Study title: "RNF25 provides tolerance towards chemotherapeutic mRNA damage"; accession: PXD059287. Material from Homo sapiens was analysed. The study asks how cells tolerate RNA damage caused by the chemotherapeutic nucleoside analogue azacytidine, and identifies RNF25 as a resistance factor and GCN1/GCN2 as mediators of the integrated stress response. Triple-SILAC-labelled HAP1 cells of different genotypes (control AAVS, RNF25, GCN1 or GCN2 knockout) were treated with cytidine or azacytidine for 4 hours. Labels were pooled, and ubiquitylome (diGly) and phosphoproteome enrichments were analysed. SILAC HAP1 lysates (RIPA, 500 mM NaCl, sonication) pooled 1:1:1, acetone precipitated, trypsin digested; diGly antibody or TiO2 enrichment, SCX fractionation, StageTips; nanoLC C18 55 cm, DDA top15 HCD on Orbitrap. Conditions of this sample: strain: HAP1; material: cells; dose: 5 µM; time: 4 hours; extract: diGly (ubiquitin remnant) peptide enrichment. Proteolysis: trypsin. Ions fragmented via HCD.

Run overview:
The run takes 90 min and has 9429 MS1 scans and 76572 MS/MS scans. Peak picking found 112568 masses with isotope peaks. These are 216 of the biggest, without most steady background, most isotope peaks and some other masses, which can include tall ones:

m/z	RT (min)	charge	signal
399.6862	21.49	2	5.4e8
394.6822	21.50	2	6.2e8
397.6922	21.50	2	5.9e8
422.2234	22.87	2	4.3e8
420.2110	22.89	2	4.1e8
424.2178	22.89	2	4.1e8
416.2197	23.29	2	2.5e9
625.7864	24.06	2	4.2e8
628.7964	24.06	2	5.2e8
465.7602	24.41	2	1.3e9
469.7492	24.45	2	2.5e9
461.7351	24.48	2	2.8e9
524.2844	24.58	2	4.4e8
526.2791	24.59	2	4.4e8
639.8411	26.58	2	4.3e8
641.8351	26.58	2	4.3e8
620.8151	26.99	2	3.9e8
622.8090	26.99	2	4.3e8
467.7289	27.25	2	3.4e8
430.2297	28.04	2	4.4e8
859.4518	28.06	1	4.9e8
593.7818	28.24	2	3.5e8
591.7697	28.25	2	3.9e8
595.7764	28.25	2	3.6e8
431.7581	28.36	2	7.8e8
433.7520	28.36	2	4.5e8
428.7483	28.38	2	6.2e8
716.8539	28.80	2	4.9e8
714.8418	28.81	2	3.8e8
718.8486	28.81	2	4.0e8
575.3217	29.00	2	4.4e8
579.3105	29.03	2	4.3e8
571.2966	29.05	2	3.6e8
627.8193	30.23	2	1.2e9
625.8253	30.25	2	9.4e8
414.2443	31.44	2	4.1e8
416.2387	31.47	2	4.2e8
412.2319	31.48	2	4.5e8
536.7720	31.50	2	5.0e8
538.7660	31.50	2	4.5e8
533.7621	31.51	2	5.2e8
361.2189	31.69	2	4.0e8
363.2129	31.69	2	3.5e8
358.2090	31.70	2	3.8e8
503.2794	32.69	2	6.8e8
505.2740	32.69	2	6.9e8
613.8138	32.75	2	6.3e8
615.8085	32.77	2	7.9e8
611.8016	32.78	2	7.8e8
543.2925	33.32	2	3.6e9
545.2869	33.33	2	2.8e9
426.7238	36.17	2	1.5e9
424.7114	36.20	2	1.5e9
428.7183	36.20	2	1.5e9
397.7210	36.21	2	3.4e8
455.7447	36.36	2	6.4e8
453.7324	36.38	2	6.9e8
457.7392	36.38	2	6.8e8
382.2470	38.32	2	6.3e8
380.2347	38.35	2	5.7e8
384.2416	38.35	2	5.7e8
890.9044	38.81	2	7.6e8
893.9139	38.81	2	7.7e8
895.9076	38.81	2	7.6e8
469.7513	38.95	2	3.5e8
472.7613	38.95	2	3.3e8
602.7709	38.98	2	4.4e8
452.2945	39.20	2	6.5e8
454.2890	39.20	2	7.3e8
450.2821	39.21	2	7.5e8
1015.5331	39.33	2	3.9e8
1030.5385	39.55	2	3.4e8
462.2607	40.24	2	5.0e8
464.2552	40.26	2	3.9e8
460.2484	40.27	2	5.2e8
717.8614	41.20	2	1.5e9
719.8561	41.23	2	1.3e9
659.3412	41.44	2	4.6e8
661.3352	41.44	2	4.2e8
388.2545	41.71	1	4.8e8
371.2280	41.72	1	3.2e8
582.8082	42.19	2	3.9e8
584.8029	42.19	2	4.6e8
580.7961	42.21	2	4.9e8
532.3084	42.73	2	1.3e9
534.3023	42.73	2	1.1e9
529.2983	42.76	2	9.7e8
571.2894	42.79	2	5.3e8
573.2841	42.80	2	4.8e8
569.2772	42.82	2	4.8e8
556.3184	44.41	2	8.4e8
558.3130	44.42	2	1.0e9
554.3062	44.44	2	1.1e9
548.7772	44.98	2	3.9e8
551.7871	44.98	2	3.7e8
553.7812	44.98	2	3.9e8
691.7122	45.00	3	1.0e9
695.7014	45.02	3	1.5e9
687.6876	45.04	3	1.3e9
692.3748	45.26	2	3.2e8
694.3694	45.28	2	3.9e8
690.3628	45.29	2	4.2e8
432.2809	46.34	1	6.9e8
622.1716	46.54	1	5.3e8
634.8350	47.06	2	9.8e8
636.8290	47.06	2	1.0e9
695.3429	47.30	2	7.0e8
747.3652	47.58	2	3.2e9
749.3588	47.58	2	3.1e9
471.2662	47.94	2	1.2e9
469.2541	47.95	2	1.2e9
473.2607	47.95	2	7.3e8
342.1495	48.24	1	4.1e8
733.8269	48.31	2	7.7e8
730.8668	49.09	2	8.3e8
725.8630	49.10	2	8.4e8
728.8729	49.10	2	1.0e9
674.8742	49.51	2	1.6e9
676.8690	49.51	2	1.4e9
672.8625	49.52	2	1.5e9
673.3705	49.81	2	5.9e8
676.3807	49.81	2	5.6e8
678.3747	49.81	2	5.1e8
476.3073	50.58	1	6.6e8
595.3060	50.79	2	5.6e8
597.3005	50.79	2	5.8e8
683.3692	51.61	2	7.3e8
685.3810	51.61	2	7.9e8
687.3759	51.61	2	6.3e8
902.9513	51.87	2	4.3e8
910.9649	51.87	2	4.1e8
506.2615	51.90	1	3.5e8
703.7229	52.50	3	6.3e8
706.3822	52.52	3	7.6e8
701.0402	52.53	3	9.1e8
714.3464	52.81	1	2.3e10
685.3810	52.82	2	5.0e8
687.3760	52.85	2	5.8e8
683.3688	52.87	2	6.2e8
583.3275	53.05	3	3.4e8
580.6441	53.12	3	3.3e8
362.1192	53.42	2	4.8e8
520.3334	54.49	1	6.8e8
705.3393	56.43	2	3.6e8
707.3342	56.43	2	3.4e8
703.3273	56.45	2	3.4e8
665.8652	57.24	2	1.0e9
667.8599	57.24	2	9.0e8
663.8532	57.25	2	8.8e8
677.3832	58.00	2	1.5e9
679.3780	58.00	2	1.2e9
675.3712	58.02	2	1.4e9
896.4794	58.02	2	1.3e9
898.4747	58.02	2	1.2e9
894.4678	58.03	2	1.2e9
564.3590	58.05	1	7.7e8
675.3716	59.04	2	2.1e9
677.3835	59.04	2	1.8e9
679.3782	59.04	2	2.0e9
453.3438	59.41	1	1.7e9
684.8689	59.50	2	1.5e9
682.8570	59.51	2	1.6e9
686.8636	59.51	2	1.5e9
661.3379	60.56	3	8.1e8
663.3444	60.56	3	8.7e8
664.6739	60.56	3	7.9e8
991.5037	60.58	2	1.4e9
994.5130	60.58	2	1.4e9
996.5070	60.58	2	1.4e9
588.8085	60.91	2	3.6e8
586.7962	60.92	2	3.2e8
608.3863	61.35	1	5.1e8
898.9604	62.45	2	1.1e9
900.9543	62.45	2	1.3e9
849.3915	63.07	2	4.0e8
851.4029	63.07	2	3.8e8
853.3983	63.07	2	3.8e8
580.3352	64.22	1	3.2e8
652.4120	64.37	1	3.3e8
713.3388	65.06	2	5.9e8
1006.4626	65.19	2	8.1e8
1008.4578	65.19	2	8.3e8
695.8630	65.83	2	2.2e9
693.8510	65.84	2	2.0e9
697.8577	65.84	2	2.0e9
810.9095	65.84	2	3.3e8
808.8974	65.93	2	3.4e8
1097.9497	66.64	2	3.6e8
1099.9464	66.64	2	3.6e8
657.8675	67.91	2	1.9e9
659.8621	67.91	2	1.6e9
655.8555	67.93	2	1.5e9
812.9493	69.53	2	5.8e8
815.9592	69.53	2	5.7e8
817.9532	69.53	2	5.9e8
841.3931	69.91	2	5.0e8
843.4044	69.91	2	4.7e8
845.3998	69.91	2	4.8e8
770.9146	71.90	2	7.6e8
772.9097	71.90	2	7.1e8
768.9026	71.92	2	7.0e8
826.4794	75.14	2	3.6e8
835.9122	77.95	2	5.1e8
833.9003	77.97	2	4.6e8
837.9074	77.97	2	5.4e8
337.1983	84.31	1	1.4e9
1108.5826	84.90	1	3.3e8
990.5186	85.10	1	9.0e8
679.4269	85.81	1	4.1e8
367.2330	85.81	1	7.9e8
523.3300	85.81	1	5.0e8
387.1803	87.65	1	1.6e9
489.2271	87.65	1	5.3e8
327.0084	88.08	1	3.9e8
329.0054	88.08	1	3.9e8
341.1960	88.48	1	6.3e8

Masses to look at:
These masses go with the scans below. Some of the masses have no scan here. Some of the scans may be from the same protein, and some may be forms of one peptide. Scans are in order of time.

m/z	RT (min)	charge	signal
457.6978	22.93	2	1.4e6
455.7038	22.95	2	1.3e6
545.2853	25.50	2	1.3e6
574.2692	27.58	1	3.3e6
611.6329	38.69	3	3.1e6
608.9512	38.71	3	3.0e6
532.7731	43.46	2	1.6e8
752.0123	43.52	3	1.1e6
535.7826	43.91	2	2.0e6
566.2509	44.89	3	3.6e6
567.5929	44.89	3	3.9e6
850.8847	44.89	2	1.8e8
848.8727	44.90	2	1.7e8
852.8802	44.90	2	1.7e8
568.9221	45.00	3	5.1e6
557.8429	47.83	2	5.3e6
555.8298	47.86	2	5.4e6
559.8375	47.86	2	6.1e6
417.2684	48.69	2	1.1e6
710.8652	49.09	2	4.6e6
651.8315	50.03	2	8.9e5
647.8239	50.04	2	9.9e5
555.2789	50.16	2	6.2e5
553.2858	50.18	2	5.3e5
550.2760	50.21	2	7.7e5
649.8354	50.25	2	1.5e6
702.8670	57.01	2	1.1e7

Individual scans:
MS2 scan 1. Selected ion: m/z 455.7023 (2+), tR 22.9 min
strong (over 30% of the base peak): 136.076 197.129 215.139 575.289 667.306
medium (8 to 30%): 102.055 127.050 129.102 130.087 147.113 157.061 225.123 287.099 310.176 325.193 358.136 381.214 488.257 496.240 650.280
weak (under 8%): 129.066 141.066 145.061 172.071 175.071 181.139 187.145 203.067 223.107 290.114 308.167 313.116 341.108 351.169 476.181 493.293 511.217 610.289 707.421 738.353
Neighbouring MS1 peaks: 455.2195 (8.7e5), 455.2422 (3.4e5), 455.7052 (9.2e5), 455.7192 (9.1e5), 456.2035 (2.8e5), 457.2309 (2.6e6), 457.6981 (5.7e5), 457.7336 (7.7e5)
Interpretation: DGYSYGSR(+6.02), probability 0.99
Protein: Serine/arginine-rich splicing factor 6 (SRSF6, Q13247)
Explained peaks:
136.076: Y immonium
145.061: a2
181.139: y1
308.167: y3-NH3
325.193: y3
488.257: y4
575.289: y5
738.353: y6

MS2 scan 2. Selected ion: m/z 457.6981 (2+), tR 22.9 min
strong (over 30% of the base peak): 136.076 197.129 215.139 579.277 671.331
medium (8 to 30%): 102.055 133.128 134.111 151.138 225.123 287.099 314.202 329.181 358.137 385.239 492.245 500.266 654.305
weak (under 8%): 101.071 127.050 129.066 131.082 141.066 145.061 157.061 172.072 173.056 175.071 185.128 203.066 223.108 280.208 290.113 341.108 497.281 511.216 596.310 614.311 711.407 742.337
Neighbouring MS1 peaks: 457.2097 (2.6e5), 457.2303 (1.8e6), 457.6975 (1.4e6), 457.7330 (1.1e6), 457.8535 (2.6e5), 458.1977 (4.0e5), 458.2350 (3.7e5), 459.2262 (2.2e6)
Against scan 1, this peptide measures about 3.99 Da heavier. Moved by the same mass: scan 1's y1 to 185.128, y3 to 329.181, y4 to 492.245, y5 to 579.277, y6 to 742.337.
Interpretation: DGYSYGSR(+10.01), probability 0.99
Protein: Serine/arginine-rich splicing factor 6 (SRSF6, Q13247)
Explained peaks:
136.076: Y immonium
145.061: a2
173.056: b2
185.128: y1
329.181: y3
492.245: y4
579.277: y5
742.337: y6

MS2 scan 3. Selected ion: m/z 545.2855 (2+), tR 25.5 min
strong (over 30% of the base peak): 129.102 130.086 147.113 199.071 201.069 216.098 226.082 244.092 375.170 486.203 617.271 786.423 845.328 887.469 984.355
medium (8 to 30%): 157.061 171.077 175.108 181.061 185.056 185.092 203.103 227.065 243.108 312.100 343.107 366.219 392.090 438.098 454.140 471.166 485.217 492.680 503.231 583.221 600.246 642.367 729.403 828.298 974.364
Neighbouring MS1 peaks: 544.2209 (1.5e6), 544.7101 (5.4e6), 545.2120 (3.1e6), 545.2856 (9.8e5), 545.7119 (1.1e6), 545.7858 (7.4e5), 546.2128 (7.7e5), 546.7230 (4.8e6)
Interpretation: TTTGSYIANR(+6.02), probability 0.99
Protein: Proteasome subunit beta type-6 (PSMB6, P28072)
Explained peaks:
175.108: a2
185.092: b2-H2O
203.103: b2
366.219: y3
642.367: y5
729.403: y6
786.423: y7
887.469: y8

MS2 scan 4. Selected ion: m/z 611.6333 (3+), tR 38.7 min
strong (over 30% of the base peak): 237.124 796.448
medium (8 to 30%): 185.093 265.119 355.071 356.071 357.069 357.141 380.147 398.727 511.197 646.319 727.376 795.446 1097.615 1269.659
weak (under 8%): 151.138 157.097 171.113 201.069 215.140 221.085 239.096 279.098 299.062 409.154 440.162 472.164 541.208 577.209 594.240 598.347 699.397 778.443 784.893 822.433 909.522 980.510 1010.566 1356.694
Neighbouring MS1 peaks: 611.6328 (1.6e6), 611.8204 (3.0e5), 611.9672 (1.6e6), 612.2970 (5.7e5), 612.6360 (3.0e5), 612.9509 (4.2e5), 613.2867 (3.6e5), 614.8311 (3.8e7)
Interpretation: TYDPSGDSTLPTC[+125.0477]SK[+4.0251]K[+4.0251], probability 0.90
Protein: Nucleolar protein 58 (NOP58, Q9Y2X3)
Explained peaks:
151.138: y1
157.097: int PS-CO
185.093: int PS
215.140: int TL
237.124: a2
265.119: b2
279.098: int YD
357.141: int DPSG
380.147: b3
398.727: y6^2
598.347: y4
646.319: int PTC[+125.0477]SK[+4.0251]
699.397: y5
727.376: y13^2
778.443: y6-H2O
784.893: y14^2
796.448: y6
909.522: y7
1097.615: y9
1269.659: y11
1356.694: y12

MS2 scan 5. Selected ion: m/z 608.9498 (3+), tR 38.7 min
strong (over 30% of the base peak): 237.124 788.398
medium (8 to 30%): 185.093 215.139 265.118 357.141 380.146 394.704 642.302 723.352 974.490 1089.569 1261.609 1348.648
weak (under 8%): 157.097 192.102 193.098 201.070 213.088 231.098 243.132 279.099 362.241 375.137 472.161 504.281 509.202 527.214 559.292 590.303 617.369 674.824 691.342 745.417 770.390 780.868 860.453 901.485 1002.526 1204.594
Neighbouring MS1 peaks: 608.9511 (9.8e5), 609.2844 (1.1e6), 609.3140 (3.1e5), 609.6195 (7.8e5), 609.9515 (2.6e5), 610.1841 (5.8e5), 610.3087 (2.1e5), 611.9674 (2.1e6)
Compared with scan 4, the neutral mass is about 8.05 Da lighter. Shared peaks include that scan's b2 and b3. Shifted by that mass, divided by the ion's charge: that scan's y4 to 590.303, y5 to 691.342, y6 to 788.398, y6^2 to 394.704, y7 to 901.485.
Interpretation: TYDPSGDSTLPTC[+125.0477]SKK, probability 0.90
Protein: Nucleolar protein 58 (NOP58, Q9Y2X3)
Explained peaks:
157.097: int PS-CO
185.093: int PS
213.088: int DP
215.139: int TL
237.124: a2
265.118: b2
279.099: int YD
357.141: int DPSG
362.241: y3
380.146: b3
394.704: y6^2
590.303: y4
674.824: y12^2
691.342: y5
723.352: y13^2
770.390: y6-H2O
780.868: y14^2
788.398: y6
901.485: y7
1002.526: y8
1089.569: y9
1204.594: y10
1261.609: y11
1348.648: y12

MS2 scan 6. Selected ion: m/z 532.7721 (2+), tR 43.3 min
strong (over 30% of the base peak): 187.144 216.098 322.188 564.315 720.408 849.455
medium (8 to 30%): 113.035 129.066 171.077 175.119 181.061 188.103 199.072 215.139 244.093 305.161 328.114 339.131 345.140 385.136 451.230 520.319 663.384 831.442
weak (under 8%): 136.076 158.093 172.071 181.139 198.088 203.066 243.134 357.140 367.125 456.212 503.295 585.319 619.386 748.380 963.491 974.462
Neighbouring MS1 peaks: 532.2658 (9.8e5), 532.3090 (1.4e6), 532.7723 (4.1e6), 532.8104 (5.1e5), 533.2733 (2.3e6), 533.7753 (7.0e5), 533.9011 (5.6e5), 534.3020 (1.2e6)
Interpretation: TNEGVIEFR, probability 0.99
Protein: Serine/arginine-rich splicing factor 6 (SRSF6, Q13247)
Explained peaks:
158.093: y1-NH3
175.119: y1
188.103: a2
198.088: b2-H2O
199.072: b2-NH3
215.139: int IE-CO
216.098: b2
243.134: int IE
244.093: int NE
305.161: y2-NH3
322.188: y2
328.114: b3-NH3
345.140: b3
385.136: b4-NH3
451.230: y3
564.315: y4
663.384: y5
720.408: y6
831.442: y7-H2O
849.455: y7
963.491: y8

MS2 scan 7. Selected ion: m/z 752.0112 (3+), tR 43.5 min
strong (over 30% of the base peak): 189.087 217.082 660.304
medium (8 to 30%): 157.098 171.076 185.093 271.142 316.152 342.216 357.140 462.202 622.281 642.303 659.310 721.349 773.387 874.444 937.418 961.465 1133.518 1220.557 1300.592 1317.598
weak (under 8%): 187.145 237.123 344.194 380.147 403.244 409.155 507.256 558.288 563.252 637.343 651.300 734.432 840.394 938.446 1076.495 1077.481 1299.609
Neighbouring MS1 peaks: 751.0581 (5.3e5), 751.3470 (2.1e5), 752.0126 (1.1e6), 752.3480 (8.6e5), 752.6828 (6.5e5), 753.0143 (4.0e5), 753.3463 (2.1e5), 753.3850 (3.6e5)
Interpretation: SEVK[+114.0429]TYDPSGDSTLPTC[+125.0477]SK, probability 0.90
Protein: Nucleolar protein 58 (NOP58, Q9Y2X3)
Explained peaks:
157.098: int PS-CO
185.093: int PS
189.087: a2
217.082: b2
316.152: b3
342.216: int VK[+114.0429]
344.194: int K[+114.0429]T
357.140: int DPSG
380.147: int TYD
462.202: y3
507.256: int K[+114.0429]TY
558.288: b4
563.252: y4
622.281: int K[+114.0429]TYD
642.303: b5-NH3
659.310: y12^2
660.304: y5
773.387: y6
874.444: y7
937.418: b7
961.465: y8
1076.495: y9
1133.518: y10
1220.557: y11
1299.609: y12-H2O
1300.592: y12-NH3
1317.598: y12

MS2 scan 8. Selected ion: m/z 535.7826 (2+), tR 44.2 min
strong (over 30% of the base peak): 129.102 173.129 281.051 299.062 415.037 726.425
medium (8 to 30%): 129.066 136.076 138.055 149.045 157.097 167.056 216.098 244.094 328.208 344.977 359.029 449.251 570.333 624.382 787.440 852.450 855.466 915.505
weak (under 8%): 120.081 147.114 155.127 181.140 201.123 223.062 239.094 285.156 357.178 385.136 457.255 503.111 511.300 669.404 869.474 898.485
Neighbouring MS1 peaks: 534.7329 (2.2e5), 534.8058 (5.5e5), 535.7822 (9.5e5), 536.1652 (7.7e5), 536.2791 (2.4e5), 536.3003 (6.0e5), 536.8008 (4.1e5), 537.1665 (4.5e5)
Against scan 6, the neutral mass is about 6.02 Da heavier. Recurring here: scan 6's b2. Moved by the same mass: scan 6's y1 to 181.140, y2 to 328.208, y3 to 457.255, y4 to 570.333, y5 to 669.404.
Interpretation: TNEGVIEFR(+6.02), probability 0.99
Protein: Serine/arginine-rich splicing factor 6 (SRSF6, Q13247)
Explained peaks:
120.081: F immonium
181.140: y1
216.098: b2
328.208: y2
385.136: b4-NH3
457.255: y3
570.333: y4
669.404: y5
726.425: y6
855.466: y7

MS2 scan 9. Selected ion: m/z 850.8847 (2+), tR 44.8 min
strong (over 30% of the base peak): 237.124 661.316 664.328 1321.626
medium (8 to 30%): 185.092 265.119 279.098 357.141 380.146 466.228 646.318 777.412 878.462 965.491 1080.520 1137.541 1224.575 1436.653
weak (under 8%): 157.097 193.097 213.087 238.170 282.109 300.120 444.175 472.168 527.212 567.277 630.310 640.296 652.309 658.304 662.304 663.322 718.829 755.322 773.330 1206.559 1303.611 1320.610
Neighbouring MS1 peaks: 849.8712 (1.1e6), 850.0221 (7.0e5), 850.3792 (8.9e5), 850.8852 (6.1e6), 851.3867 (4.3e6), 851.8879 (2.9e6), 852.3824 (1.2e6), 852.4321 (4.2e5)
Compared with scan 4, the neutral mass is about 132.12 Da lighter. Recurring here: that scan's b2 and b3. Shifted by that mass: that scan's y4 to 466.228 (y3 here), y5 to 567.277 (y4 here), y6 to 664.328 (y5 here), y7 to 777.412 (y6 here), y9 to 965.491 (y8 here).
Interpretation: TYDPSGDSTLPTC[+125.0477]SK[+4.0251], probability 0.90
Protein: Nucleolar protein 58 (NOP58, Q9Y2X3)
Explained peaks:
157.097: int PS-CO
185.092: int PS
213.087: int DP
237.124: a2
238.170: y2
265.119: b2
279.098: int YD
282.109: int DPS-H2O
300.120: int DPS
357.141: int DPSG
380.146: b3
444.175: int PSGDS
466.228: y3
567.277: y4
646.318: y5-H2O
652.309: y12-H2O^2
661.316: y12^2
664.328: y5
718.829: y13^2
777.412: y6
878.462: y7
965.491: y8
1080.520: y9
1137.541: y10
1206.559: y11-H2O
1224.575: y11
1303.611: y12-H2O
1321.626: y12
1436.653: y13

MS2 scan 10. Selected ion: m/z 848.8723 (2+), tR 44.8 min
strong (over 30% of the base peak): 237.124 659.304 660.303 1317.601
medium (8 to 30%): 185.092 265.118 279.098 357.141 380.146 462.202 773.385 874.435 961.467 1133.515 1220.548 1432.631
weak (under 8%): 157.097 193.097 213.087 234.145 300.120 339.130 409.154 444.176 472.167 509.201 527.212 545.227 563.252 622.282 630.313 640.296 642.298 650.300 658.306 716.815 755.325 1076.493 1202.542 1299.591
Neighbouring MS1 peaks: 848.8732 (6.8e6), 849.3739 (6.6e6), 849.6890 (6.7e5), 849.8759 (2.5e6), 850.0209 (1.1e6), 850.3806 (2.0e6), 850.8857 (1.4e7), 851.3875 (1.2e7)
Compared with scan 9, the neutral mass is about 4.02 Da lighter. Shared peaks include scan 9's b2 and b3. Moved by the same mass: scan 9's y2 to 234.145, y3 to 462.202, y4 to 563.252, y5 to 660.303, y6 to 773.385.
Interpretation: TYDPSGDSTLPTC[+125.0477]SK, probability 0.90
Protein: Nucleolar protein 58 (NOP58, Q9Y2X3)
Explained peaks:
157.097: int PS-CO
185.092: int PS
213.087: int DP
234.145: y2
237.124: a2
265.118: b2
279.098: int YD
300.120: int DPS
357.141: int DPSG
380.146: b3
444.176: int PSGDS
462.202: y3
563.252: y4
642.298: y5-H2O
650.300: y12-H2O^2
659.304: y12^2
660.303: y5
716.815: y13^2
773.385: y6
874.435: y7
961.467: y8
1076.493: y9
1133.515: y10
1202.542: y11-H2O
1220.548: y11
1299.591: y12-H2O
1317.601: y12
1432.631: y13

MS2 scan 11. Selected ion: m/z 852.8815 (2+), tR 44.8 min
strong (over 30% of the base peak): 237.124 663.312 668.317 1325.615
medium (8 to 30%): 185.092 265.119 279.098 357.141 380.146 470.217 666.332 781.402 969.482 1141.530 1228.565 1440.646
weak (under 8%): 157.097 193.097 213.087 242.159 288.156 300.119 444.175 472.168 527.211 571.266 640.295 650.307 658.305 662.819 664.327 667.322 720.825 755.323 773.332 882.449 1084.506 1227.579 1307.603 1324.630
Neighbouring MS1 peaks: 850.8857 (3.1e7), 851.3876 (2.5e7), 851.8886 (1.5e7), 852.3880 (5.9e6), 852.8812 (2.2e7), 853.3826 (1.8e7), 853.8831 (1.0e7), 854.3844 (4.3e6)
Relative to scan 10, the neutral mass is about 8.02 Da heavier. Recurring here: that scan's b2 and b3. Moved by the same mass: that scan's y2 to 242.159, y3 to 470.217, y4 to 571.266, y5 to 668.317, y6 to 781.402.
Interpretation: TYDPSGDSTLPTC[+125.0477]SK[+8.0142], probability 0.90
Protein: Nucleolar protein 58 (NOP58, Q9Y2X3)
Explained peaks:
157.097: int PS-CO
185.092: int PS
213.087: int DP
237.124: a2
242.159: y2
265.119: b2
279.098: int YD
300.119: int DPS
357.141: int DPSG
380.146: b3
444.175: int PSGDS
470.217: y3
571.266: y4
650.307: y5-H2O
663.312: y12^2
668.317: y5
720.825: y13^2
781.402: y6
882.449: y7
969.482: y8
1084.506: y9
1141.530: y10
1228.565: y11
1307.603: y12-H2O
1325.615: y12
1440.646: y13

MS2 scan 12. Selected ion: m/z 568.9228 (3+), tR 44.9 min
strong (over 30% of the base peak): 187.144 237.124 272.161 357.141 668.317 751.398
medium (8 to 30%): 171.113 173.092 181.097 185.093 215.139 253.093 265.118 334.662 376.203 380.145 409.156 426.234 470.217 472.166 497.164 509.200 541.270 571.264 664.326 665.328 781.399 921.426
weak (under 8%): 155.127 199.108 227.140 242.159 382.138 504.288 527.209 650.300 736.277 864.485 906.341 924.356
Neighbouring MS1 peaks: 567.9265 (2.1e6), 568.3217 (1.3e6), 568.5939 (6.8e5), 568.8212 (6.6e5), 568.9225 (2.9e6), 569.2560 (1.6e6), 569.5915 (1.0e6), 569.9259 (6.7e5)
Same neutral mass as scan 11, at another charge and at about the same time. Recurring here: scan 11's b2, b3, y2, y3, y4, y5 and y6.
Interpretation: TYDPSGDSTLPTC[+125.0477]SK[+8.0142], probability 0.90
Protein: Nucleolar protein 58 (NOP58, Q9Y2X3)
Explained peaks:
155.127: y1
171.113: int PT-CO
181.097: int PT-H2O
185.093: int PS
187.144: int TL-CO
199.108: int PT
215.139: int TL
237.124: a2
242.159: y2
265.118: b2
334.662: y5^2
357.141: int DPSG
380.145: b3
470.217: y3
571.264: y4
650.300: y5-H2O
668.317: y5
736.277: b7
781.399: y6
906.341: b9-H2O
924.356: b9

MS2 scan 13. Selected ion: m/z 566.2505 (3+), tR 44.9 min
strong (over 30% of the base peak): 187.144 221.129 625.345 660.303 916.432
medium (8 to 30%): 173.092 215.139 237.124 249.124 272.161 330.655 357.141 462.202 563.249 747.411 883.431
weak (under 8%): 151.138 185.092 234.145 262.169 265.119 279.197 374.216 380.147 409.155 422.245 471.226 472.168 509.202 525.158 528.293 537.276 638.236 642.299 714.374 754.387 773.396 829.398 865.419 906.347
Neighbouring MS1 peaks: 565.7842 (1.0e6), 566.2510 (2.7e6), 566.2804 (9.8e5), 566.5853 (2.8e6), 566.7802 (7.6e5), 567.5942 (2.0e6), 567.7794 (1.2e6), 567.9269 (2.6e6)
Same neutral mass as scan 10, at another charge and at about the same time. Recurring here: scan 10's b2, b3, y2, y3, y4, y5 and y6.
Interpretation: TYDPSGDSTLPTC[+125.0477]SK, probability 0.90
Protein: Nucleolar protein 58 (NOP58, Q9Y2X3)
Explained peaks:
234.145: y2
237.124: a2
265.119: b2
330.655: y5^2
357.141: int DPSG
380.147: b3
462.202: y3
563.249: y4
642.299: y5-H2O
660.303: y5
773.396: y6
906.347: b9-H2O

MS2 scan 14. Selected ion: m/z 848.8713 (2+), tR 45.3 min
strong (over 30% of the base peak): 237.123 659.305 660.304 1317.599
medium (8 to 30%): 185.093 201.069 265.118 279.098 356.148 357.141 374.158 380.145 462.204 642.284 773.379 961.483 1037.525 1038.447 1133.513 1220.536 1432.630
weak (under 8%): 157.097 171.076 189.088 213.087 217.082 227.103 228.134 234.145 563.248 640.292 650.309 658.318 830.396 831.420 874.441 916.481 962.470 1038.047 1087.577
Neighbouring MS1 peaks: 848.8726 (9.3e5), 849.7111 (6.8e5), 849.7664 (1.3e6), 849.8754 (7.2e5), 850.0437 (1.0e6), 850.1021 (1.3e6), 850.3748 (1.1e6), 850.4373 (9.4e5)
Same neutral mass as scan 13, in a different charge state and at about the same time. Recurring here: scan 13's b2, b3, y2, y3, y4, y5 and y6.
Interpretation: TYDPSGDSTLPTC[+125.0477]SK, probability 0.90
Protein: Nucleolar protein 58 (NOP58, Q9Y2X3)
Explained peaks:
157.097: int PS-CO
171.076: int ST-H2O
185.093: int PS
189.088: int ST
213.087: int DP
234.145: y2
237.123: a2
265.118: b2
279.098: int YD
357.141: int DPSG
380.145: b3
462.204: y3
563.248: y4
642.284: y5-H2O
659.305: y12^2
660.304: y5
773.379: y6
874.441: y7
1133.513: y10
1220.536: y11
1317.599: y12
1432.630: y13

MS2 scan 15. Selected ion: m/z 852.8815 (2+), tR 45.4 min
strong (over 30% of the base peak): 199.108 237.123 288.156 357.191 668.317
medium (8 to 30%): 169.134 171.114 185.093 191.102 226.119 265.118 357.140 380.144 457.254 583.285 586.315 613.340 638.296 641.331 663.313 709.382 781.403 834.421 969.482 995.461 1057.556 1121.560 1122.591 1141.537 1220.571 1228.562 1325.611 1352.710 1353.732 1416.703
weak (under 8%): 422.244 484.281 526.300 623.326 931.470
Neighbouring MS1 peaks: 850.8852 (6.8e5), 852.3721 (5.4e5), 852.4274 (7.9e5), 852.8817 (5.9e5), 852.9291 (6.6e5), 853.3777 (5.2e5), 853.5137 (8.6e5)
The same precursor as scan 11. Shared peaks include that scan's b3, y5, y6, y8, y10, y11, y12 and y12^2.
Interpretation: TYDPSGDSTLPTC[+125.0477]SK[+8.0142], probability 0.90
Protein: Nucleolar protein 58 (NOP58, Q9Y2X3)
Explained peaks:
237.123: a2
265.118: b2
357.140: int DPSG
380.144: b3
663.313: y12^2
668.317: y5
781.403: y6
969.482: y8
1141.537: y10
1228.562: y11
1325.611: y12

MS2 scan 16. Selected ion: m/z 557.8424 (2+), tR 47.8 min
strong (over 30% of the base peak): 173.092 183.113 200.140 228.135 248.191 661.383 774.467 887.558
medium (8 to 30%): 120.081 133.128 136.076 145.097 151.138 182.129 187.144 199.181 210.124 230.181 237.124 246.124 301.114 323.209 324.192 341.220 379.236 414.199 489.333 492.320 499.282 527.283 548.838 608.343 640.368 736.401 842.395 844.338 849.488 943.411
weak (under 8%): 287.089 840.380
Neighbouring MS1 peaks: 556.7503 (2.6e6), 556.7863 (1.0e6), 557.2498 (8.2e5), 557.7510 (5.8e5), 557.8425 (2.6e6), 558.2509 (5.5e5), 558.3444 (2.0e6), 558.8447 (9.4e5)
Interpretation: QVLLGDQIPK(+4.03), probability 0.99
Protein: Proteasome subunit beta type-6 (PSMB6, P28072)
Explained peaks:
133.128: y1-H2O
151.138: y1
200.140: a2
210.124: b2-H2O
228.135: b2
230.181: y2-H2O
248.191: y2
301.114: int GDQ
323.209: b3-H2O
324.192: b3-NH3
341.220: b3
414.199: int LGDQ
489.333: y4
548.838: prec-H2O^2
608.343: b6-H2O
661.383: y6
736.401: b7-H2O
774.467: y7
849.488: b8-H2O
887.558: y8

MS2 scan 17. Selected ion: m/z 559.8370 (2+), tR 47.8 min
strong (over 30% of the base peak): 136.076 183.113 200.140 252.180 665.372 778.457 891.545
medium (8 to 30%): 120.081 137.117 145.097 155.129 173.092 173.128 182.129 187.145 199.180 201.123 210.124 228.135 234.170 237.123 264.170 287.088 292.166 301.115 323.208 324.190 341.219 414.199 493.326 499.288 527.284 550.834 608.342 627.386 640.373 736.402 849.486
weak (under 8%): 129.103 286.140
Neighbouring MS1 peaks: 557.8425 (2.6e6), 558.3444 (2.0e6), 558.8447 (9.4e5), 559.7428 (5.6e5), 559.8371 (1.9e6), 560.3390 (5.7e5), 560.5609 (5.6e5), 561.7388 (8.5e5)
Compared with scan 16, the neutral mass is about 3.99 Da heavier. Shared peaks include that scan's b2 and b3. Shifted by that mass: scan 16's y1 to 155.129, y2 to 252.180, y4 to 493.326, y6 to 665.372, y7 to 778.457.
Interpretation: QVLLGDQIPK(+8.01), probability 0.99
Protein: Proteasome subunit beta type-6 (PSMB6, P28072)
Explained peaks:
137.117: y1-H2O
155.129: y1
200.140: a2
210.124: b2-H2O
228.135: b2
234.170: y2-H2O
252.180: y2
286.140: int LGD
301.115: int GDQ
323.208: b3-H2O
324.190: b3-NH3
341.219: b3
414.199: int LGDQ
493.326: y4
550.834: prec-H2O^2
665.372: y6
736.402: b7-H2O
778.457: y7
849.486: b8-H2O
891.545: y8

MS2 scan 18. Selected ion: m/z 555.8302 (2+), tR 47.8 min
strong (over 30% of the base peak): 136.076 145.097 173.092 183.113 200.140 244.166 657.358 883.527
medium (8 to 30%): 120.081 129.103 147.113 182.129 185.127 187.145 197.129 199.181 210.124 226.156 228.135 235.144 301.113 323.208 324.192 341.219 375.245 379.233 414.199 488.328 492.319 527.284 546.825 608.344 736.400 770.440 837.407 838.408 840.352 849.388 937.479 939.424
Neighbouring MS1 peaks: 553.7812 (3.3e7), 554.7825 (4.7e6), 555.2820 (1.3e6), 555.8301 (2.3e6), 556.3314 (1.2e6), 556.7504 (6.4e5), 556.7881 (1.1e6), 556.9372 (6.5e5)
Against scan 16, the neutral mass is about 4.02 Da lighter. The peaks in common include scan 16's b2 and b3. Moved by the same mass: scan 16's y1 to 147.113, y2 to 244.166, y6 to 657.358, y7 to 770.440, y8 to 883.527.
Interpretation: QVLLGDQIPK, probability 0.99
Protein: Proteasome subunit beta type-6 (PSMB6, P28072)
Explained peaks:
129.103: y1-H2O
147.113: y1
200.140: a2
210.124: b2-H2O
226.156: y2-H2O
228.135: b2
244.166: y2
301.113: int GDQ
323.208: b3-H2O
324.192: b3-NH3
341.219: b3
414.199: int LGDQ
546.825: prec-H2O^2
608.344: b6-H2O
657.358: y6
736.400: b7-H2O
770.440: y7
883.527: y8

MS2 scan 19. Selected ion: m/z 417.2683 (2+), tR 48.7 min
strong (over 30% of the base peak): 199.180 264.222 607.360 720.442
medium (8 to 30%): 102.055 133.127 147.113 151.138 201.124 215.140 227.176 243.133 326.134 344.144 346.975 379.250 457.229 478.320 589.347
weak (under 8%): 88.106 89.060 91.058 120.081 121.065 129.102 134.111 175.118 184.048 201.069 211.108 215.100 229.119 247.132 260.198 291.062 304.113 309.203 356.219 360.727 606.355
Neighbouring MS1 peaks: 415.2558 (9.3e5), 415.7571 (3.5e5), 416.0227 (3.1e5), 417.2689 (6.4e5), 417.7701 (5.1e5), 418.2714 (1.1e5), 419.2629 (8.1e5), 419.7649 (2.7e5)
Interpretation: LLEVDLK(+4.03), probability 0.85 or ILEVDLK(+4.03), probability 0.10
The sequence fits with Ile and with Leu.
Protein: Serine/arginine-rich splicing factor 6 (SRSF6, Q13247) (or a close relative)
Explained peaks for the leading candidate:
102.055: E immonium
133.127: y1-H2O
134.111: y1-NH3
151.138: y1
199.180: a2
201.124: int EV-CO
211.108: int EV-H2O
215.140: int LE-CO
227.176: b2
229.119: int EV
243.133: int LE
264.222: y2
326.134: int EVD-H2O
344.144: int EVD
356.219: b3
360.727: y6^2
379.250: y3
457.229: int LEVD
478.320: y4
589.347: y5-H2O
607.360: y5
720.442: y6

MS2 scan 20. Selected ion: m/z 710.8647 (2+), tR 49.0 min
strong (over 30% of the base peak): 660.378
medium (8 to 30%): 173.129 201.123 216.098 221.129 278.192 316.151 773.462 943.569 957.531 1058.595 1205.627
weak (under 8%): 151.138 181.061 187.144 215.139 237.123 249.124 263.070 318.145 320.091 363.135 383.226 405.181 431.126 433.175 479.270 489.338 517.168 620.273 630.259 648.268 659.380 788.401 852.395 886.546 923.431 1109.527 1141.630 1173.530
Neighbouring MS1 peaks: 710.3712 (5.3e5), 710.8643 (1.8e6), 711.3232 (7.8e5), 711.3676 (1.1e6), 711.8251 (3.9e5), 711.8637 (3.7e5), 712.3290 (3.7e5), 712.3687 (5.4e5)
Interpretation: SQM(+15.99)DGLIPGVEPR(+6.02), probability 0.99
Protein: Nucleolar protein 58 (NOP58, Q9Y2X3)
Explained peaks:
216.098: b2
263.070: int M(+15.99)D
278.192: y2
320.091: int M(+15.99)DG
363.135: b3
433.175: int M(+15.99)DGL
517.168: b5-H2O
620.273: a6
630.259: b6-H2O
648.268: b6
660.378: y6
773.462: y7
886.546: y8
943.569: y9
1058.595: y10
1141.630: y11-CH4SO
1205.627: y11

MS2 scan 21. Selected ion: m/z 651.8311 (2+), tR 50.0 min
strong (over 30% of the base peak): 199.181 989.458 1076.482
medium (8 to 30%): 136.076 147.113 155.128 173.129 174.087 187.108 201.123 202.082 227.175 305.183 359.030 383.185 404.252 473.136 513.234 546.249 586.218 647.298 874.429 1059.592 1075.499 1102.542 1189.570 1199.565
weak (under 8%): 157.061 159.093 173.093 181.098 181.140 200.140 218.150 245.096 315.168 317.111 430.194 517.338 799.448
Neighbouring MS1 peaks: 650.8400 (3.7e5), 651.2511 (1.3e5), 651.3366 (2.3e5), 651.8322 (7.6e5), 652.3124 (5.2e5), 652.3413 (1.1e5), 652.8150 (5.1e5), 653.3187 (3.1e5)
Interpretation: IISDNLTYC[+125.0477]K[+8.0142], probability 0.90
Protein: Nucleolar protein 58 (NOP58, Q9Y2X3)
Explained peaks:
136.076: Y immonium
155.128: y1
173.129: int IS-CO
199.181: a2
201.123: int IS
227.175: b2
317.111: int SDN
383.185: y2
430.194: int ISDN
546.249: y3
647.298: y4
874.429: y6
989.458: y7
1076.482: y8
1189.570: y9

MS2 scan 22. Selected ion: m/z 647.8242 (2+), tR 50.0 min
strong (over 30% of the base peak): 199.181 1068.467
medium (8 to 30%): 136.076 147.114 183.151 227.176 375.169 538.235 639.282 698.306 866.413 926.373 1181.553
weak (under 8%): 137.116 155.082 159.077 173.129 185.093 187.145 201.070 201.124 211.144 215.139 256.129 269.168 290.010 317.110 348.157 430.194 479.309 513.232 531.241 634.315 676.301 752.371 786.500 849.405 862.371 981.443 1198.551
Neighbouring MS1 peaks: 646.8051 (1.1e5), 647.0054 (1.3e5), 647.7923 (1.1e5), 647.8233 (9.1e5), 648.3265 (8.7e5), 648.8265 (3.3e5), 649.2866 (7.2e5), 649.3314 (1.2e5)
Against scan 21, this peptide measures about 8.01 Da lighter. Recurring here: scan 21's b2. Moved by the same mass: that scan's y1 to 147.114, y2 to 375.169, y3 to 538.235, y4 to 639.282, y6 to 866.413.
Interpretation: IISDNLTYC[+125.0477]K, probability 0.90
Protein: Nucleolar protein 58 (NOP58, Q9Y2X3)
Explained peaks:
136.076: Y immonium
147.114: y1
173.129: int IS-CO
187.145: int LT-CO
199.181: a2
201.124: int IS
215.139: int LT
227.176: b2
317.110: int SDN
375.169: y2
430.194: int ISDN
538.235: y3
639.282: y4
752.371: y5
866.413: y6
981.443: y7
1068.467: y8
1181.553: y9

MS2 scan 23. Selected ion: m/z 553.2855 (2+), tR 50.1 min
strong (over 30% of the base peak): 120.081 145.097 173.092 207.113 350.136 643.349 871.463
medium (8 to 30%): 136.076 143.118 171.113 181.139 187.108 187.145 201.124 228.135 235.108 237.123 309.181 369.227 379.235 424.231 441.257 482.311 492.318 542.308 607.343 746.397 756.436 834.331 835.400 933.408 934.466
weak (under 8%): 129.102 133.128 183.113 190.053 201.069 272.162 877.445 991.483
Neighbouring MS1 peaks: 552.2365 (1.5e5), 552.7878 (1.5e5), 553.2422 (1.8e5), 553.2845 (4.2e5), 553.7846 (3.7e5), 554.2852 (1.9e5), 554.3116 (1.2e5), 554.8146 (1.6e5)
Interpretation: SFDLTTPYR(+6.02), probability 0.99
Protein: Arf-GAP with Rho-GAP domain, ANK repeat and PH domain-containing protein 1 (ARAP1, Q96P48)
Explained peaks:
120.081: F immonium
136.076: Y immonium
181.139: y1
207.113: a2
235.108: b2
350.136: b3
424.231: y3-NH3
441.257: y3
542.308: y4
643.349: y5
756.436: y6
871.463: y7

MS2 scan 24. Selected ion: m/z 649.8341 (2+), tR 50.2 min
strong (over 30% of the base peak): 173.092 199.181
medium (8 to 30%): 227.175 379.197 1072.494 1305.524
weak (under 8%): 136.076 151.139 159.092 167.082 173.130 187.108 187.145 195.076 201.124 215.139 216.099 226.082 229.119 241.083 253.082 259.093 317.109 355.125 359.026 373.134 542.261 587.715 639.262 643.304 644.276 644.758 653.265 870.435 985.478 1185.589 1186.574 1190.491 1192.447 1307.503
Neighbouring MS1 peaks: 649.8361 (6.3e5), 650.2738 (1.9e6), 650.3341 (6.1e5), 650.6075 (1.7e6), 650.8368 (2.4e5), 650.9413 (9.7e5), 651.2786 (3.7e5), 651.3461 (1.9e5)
Against scan 22, the neutral mass is about 4.02 Da heavier. The peaks in common include scan 22's b2. Moved by the same mass: scan 22's y1 to 151.139, y2 to 379.197, y3 to 542.261, y4 to 643.304, y6 to 870.435.
Interpretation: IISDNLTYC[+125.0477]K[+4.0251], probability 0.90
Protein: Nucleolar protein 58 (NOP58, Q9Y2X3)
Explained peaks:
136.076: Y immonium
151.139: y1
199.181: a2
227.175: b2
317.109: int SDN
379.197: y2
542.261: y3
643.304: y4
870.435: y6
1072.494: y8
1185.589: y9

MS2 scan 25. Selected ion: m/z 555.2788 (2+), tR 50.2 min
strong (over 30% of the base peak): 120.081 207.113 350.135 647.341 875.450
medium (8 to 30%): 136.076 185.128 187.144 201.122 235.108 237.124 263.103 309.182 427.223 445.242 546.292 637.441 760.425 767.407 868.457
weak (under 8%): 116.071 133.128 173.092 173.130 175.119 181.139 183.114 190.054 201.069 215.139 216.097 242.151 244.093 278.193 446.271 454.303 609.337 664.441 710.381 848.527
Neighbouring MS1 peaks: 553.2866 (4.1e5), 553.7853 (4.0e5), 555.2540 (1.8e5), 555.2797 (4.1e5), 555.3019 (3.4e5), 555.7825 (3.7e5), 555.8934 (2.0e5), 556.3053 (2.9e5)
Compared with scan 23, this peptide measures about 3.99 Da heavier. Recurring here: scan 23's b2 and b3. Moved by the same mass: scan 23's y1 to 185.128, y3 to 445.242, y4 to 546.292, y5 to 647.341, y6 to 760.425.
Interpretation: SFDLTTPYR(+10.01), probability 0.99
Protein: Arf-GAP with Rho-GAP domain, ANK repeat and PH domain-containing protein 1 (ARAP1, Q96P48)
Explained peaks:
120.081: F immonium
136.076: Y immonium
185.128: y1
187.144: int LT-CO
207.113: a2
215.139: int LT
235.108: b2
263.103: int FD
350.135: b3
445.242: y3
546.292: y4
647.341: y5
760.425: y6
875.450: y7

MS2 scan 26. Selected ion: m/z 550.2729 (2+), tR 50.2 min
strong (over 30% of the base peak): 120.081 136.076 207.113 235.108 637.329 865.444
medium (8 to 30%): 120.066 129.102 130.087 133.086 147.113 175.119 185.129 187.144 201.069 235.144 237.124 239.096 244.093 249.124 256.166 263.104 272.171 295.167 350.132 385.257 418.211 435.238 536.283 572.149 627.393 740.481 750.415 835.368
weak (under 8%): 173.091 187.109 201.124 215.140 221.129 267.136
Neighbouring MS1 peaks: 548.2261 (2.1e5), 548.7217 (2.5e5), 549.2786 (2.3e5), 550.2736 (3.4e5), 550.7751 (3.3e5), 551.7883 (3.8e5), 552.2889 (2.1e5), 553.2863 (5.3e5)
Against scan 23, the neutral mass is about 6.03 Da lighter. Shared peaks include scan 23's b2 and b3. Shifted by that mass: scan 23's y1 to 175.119, y3 to 435.238, y4 to 536.283, y5 to 637.329, y6 to 750.415.
Interpretation: SFDLTTPYR, probability 0.99
Protein: Arf-GAP with Rho-GAP domain, ANK repeat and PH domain-containing protein 1 (ARAP1, Q96P48)
Explained peaks:
120.081: F immonium
136.076: Y immonium
175.119: y1
187.144: int LT-CO
207.113: a2
215.140: int LT
235.108: b2
263.104: int FD
350.132: b3
418.211: y3-NH3
435.238: y3
536.283: y4
637.329: y5
750.415: y6
865.444: y7

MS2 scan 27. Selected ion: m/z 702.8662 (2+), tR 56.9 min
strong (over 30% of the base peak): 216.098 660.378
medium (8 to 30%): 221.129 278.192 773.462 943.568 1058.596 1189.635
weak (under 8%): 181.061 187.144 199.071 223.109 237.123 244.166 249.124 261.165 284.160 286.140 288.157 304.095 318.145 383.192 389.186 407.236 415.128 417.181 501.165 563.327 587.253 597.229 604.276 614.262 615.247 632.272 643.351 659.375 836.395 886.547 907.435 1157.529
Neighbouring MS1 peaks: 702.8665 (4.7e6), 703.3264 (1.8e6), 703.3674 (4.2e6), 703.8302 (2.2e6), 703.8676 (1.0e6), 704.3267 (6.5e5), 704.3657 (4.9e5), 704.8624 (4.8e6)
Relative to scan 20, the neutral mass is about 16.00 Da lighter. Recurring here: that scan's b2, y2, y6, y7, y8, y9 and y10. Moved by the same mass: that scan's b6 to 632.272, y11 to 1189.635.
Interpretation: SQMDGLIPGVEPR(+6.02), probability 0.99
Protein: Nucleolar protein 58 (NOP58, Q9Y2X3)
Explained peaks:
199.071: b2-NH3
216.098: b2
261.165: y2-NH3
278.192: y2
286.140: int DGL
304.095: int MDG
383.192: int PGVE
407.236: y3
417.181: int MDGL
563.327: y5
604.276: a6
614.262: b6-H2O
615.247: b6-NH3
632.272: b6
643.351: y6-NH3
660.378: y6
773.462: y7
886.547: y8
943.568: y9
1058.596: y10
1189.635: y11

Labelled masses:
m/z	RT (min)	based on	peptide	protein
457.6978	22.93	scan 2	DGYSYGSR(+10.01)	SRSF6
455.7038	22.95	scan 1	DGYSYGSR(+6.02)	SRSF6
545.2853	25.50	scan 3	TTTGSYIANR(+6.02)	PSMB6
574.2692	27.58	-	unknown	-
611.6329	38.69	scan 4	TYDPSGDSTLPTC[+125.0477]SK[+4.0251]K[+4.0251]	NOP58
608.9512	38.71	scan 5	TYDPSGDSTLPTC[+125.0477]SKK	NOP58
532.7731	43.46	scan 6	TNEGVIEFR	SRSF6
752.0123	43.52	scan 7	SEVK[+114.0429]TYDPSGDSTLPTC[+125.0477]SK	NOP58
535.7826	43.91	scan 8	TNEGVIEFR(+6.02)	SRSF6
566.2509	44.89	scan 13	TYDPSGDSTLPTC[+125.0477]SK	NOP58
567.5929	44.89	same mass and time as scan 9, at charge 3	TYDPSGDSTLPTC[+125.0477]SK[+4.0251]	NOP58
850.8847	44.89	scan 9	TYDPSGDSTLPTC[+125.0477]SK[+4.0251]	NOP58
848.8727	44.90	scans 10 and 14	TYDPSGDSTLPTC[+125.0477]SK	NOP58
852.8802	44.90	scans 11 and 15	TYDPSGDSTLPTC[+125.0477]SK[+8.0142]	NOP58
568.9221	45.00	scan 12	TYDPSGDSTLPTC[+125.0477]SK[+8.0142]	NOP58
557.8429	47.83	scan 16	QVLLGDQIPK(+4.03)	PSMB6
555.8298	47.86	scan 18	QVLLGDQIPK	PSMB6
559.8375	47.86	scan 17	QVLLGDQIPK(+8.01)	PSMB6
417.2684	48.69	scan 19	LLEVDLK(+4.03)	SRSF6 (or a close relative)
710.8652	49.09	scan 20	SQM(+15.99)DGLIPGVEPR(+6.02)	NOP58
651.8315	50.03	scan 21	IISDNLTYC[+125.0477]K[+8.0142]	NOP58
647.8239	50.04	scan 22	IISDNLTYC[+125.0477]K	NOP58
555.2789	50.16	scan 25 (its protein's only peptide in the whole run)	SFDLTTPYR(+10.01)	ARAP1 (rests on one peptide)
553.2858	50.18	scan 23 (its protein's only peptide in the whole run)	SFDLTTPYR(+6.02)	ARAP1 (rests on one peptide)
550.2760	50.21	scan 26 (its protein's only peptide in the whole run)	SFDLTTPYR	ARAP1 (rests on one peptide)
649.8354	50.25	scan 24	IISDNLTYC[+125.0477]K[+4.0251]	NOP58
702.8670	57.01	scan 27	SQMDGLIPGVEPR(+6.02)	NOP58

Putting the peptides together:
- Scans 1, 2, 6, 8 and 19: 3 peptides of Serine/arginine-rich splicing factor 6 (SRSF6, Q13247). These scans cover residues 28-34, 78-85 and 146-154 of its 344 residues. 1 of the peptides could also come from a close relative.
- Scans 3, 16, 17 and 18: 2 peptides of Proteasome subunit beta type-6 (PSMB6, P28072). These scans cover residues 54-63 and 221-230 of its 239 residues.
- Scans 4, 5, 7, 9, 10, 11, 12, 13, 14, 15, 20, 21, 22, 24 and 27: 5 peptides of Nucleolar protein 58 (NOP58, Q9Y2X3). These scans cover residues 121-133, 197-206 and 423-442 of its 529 residues.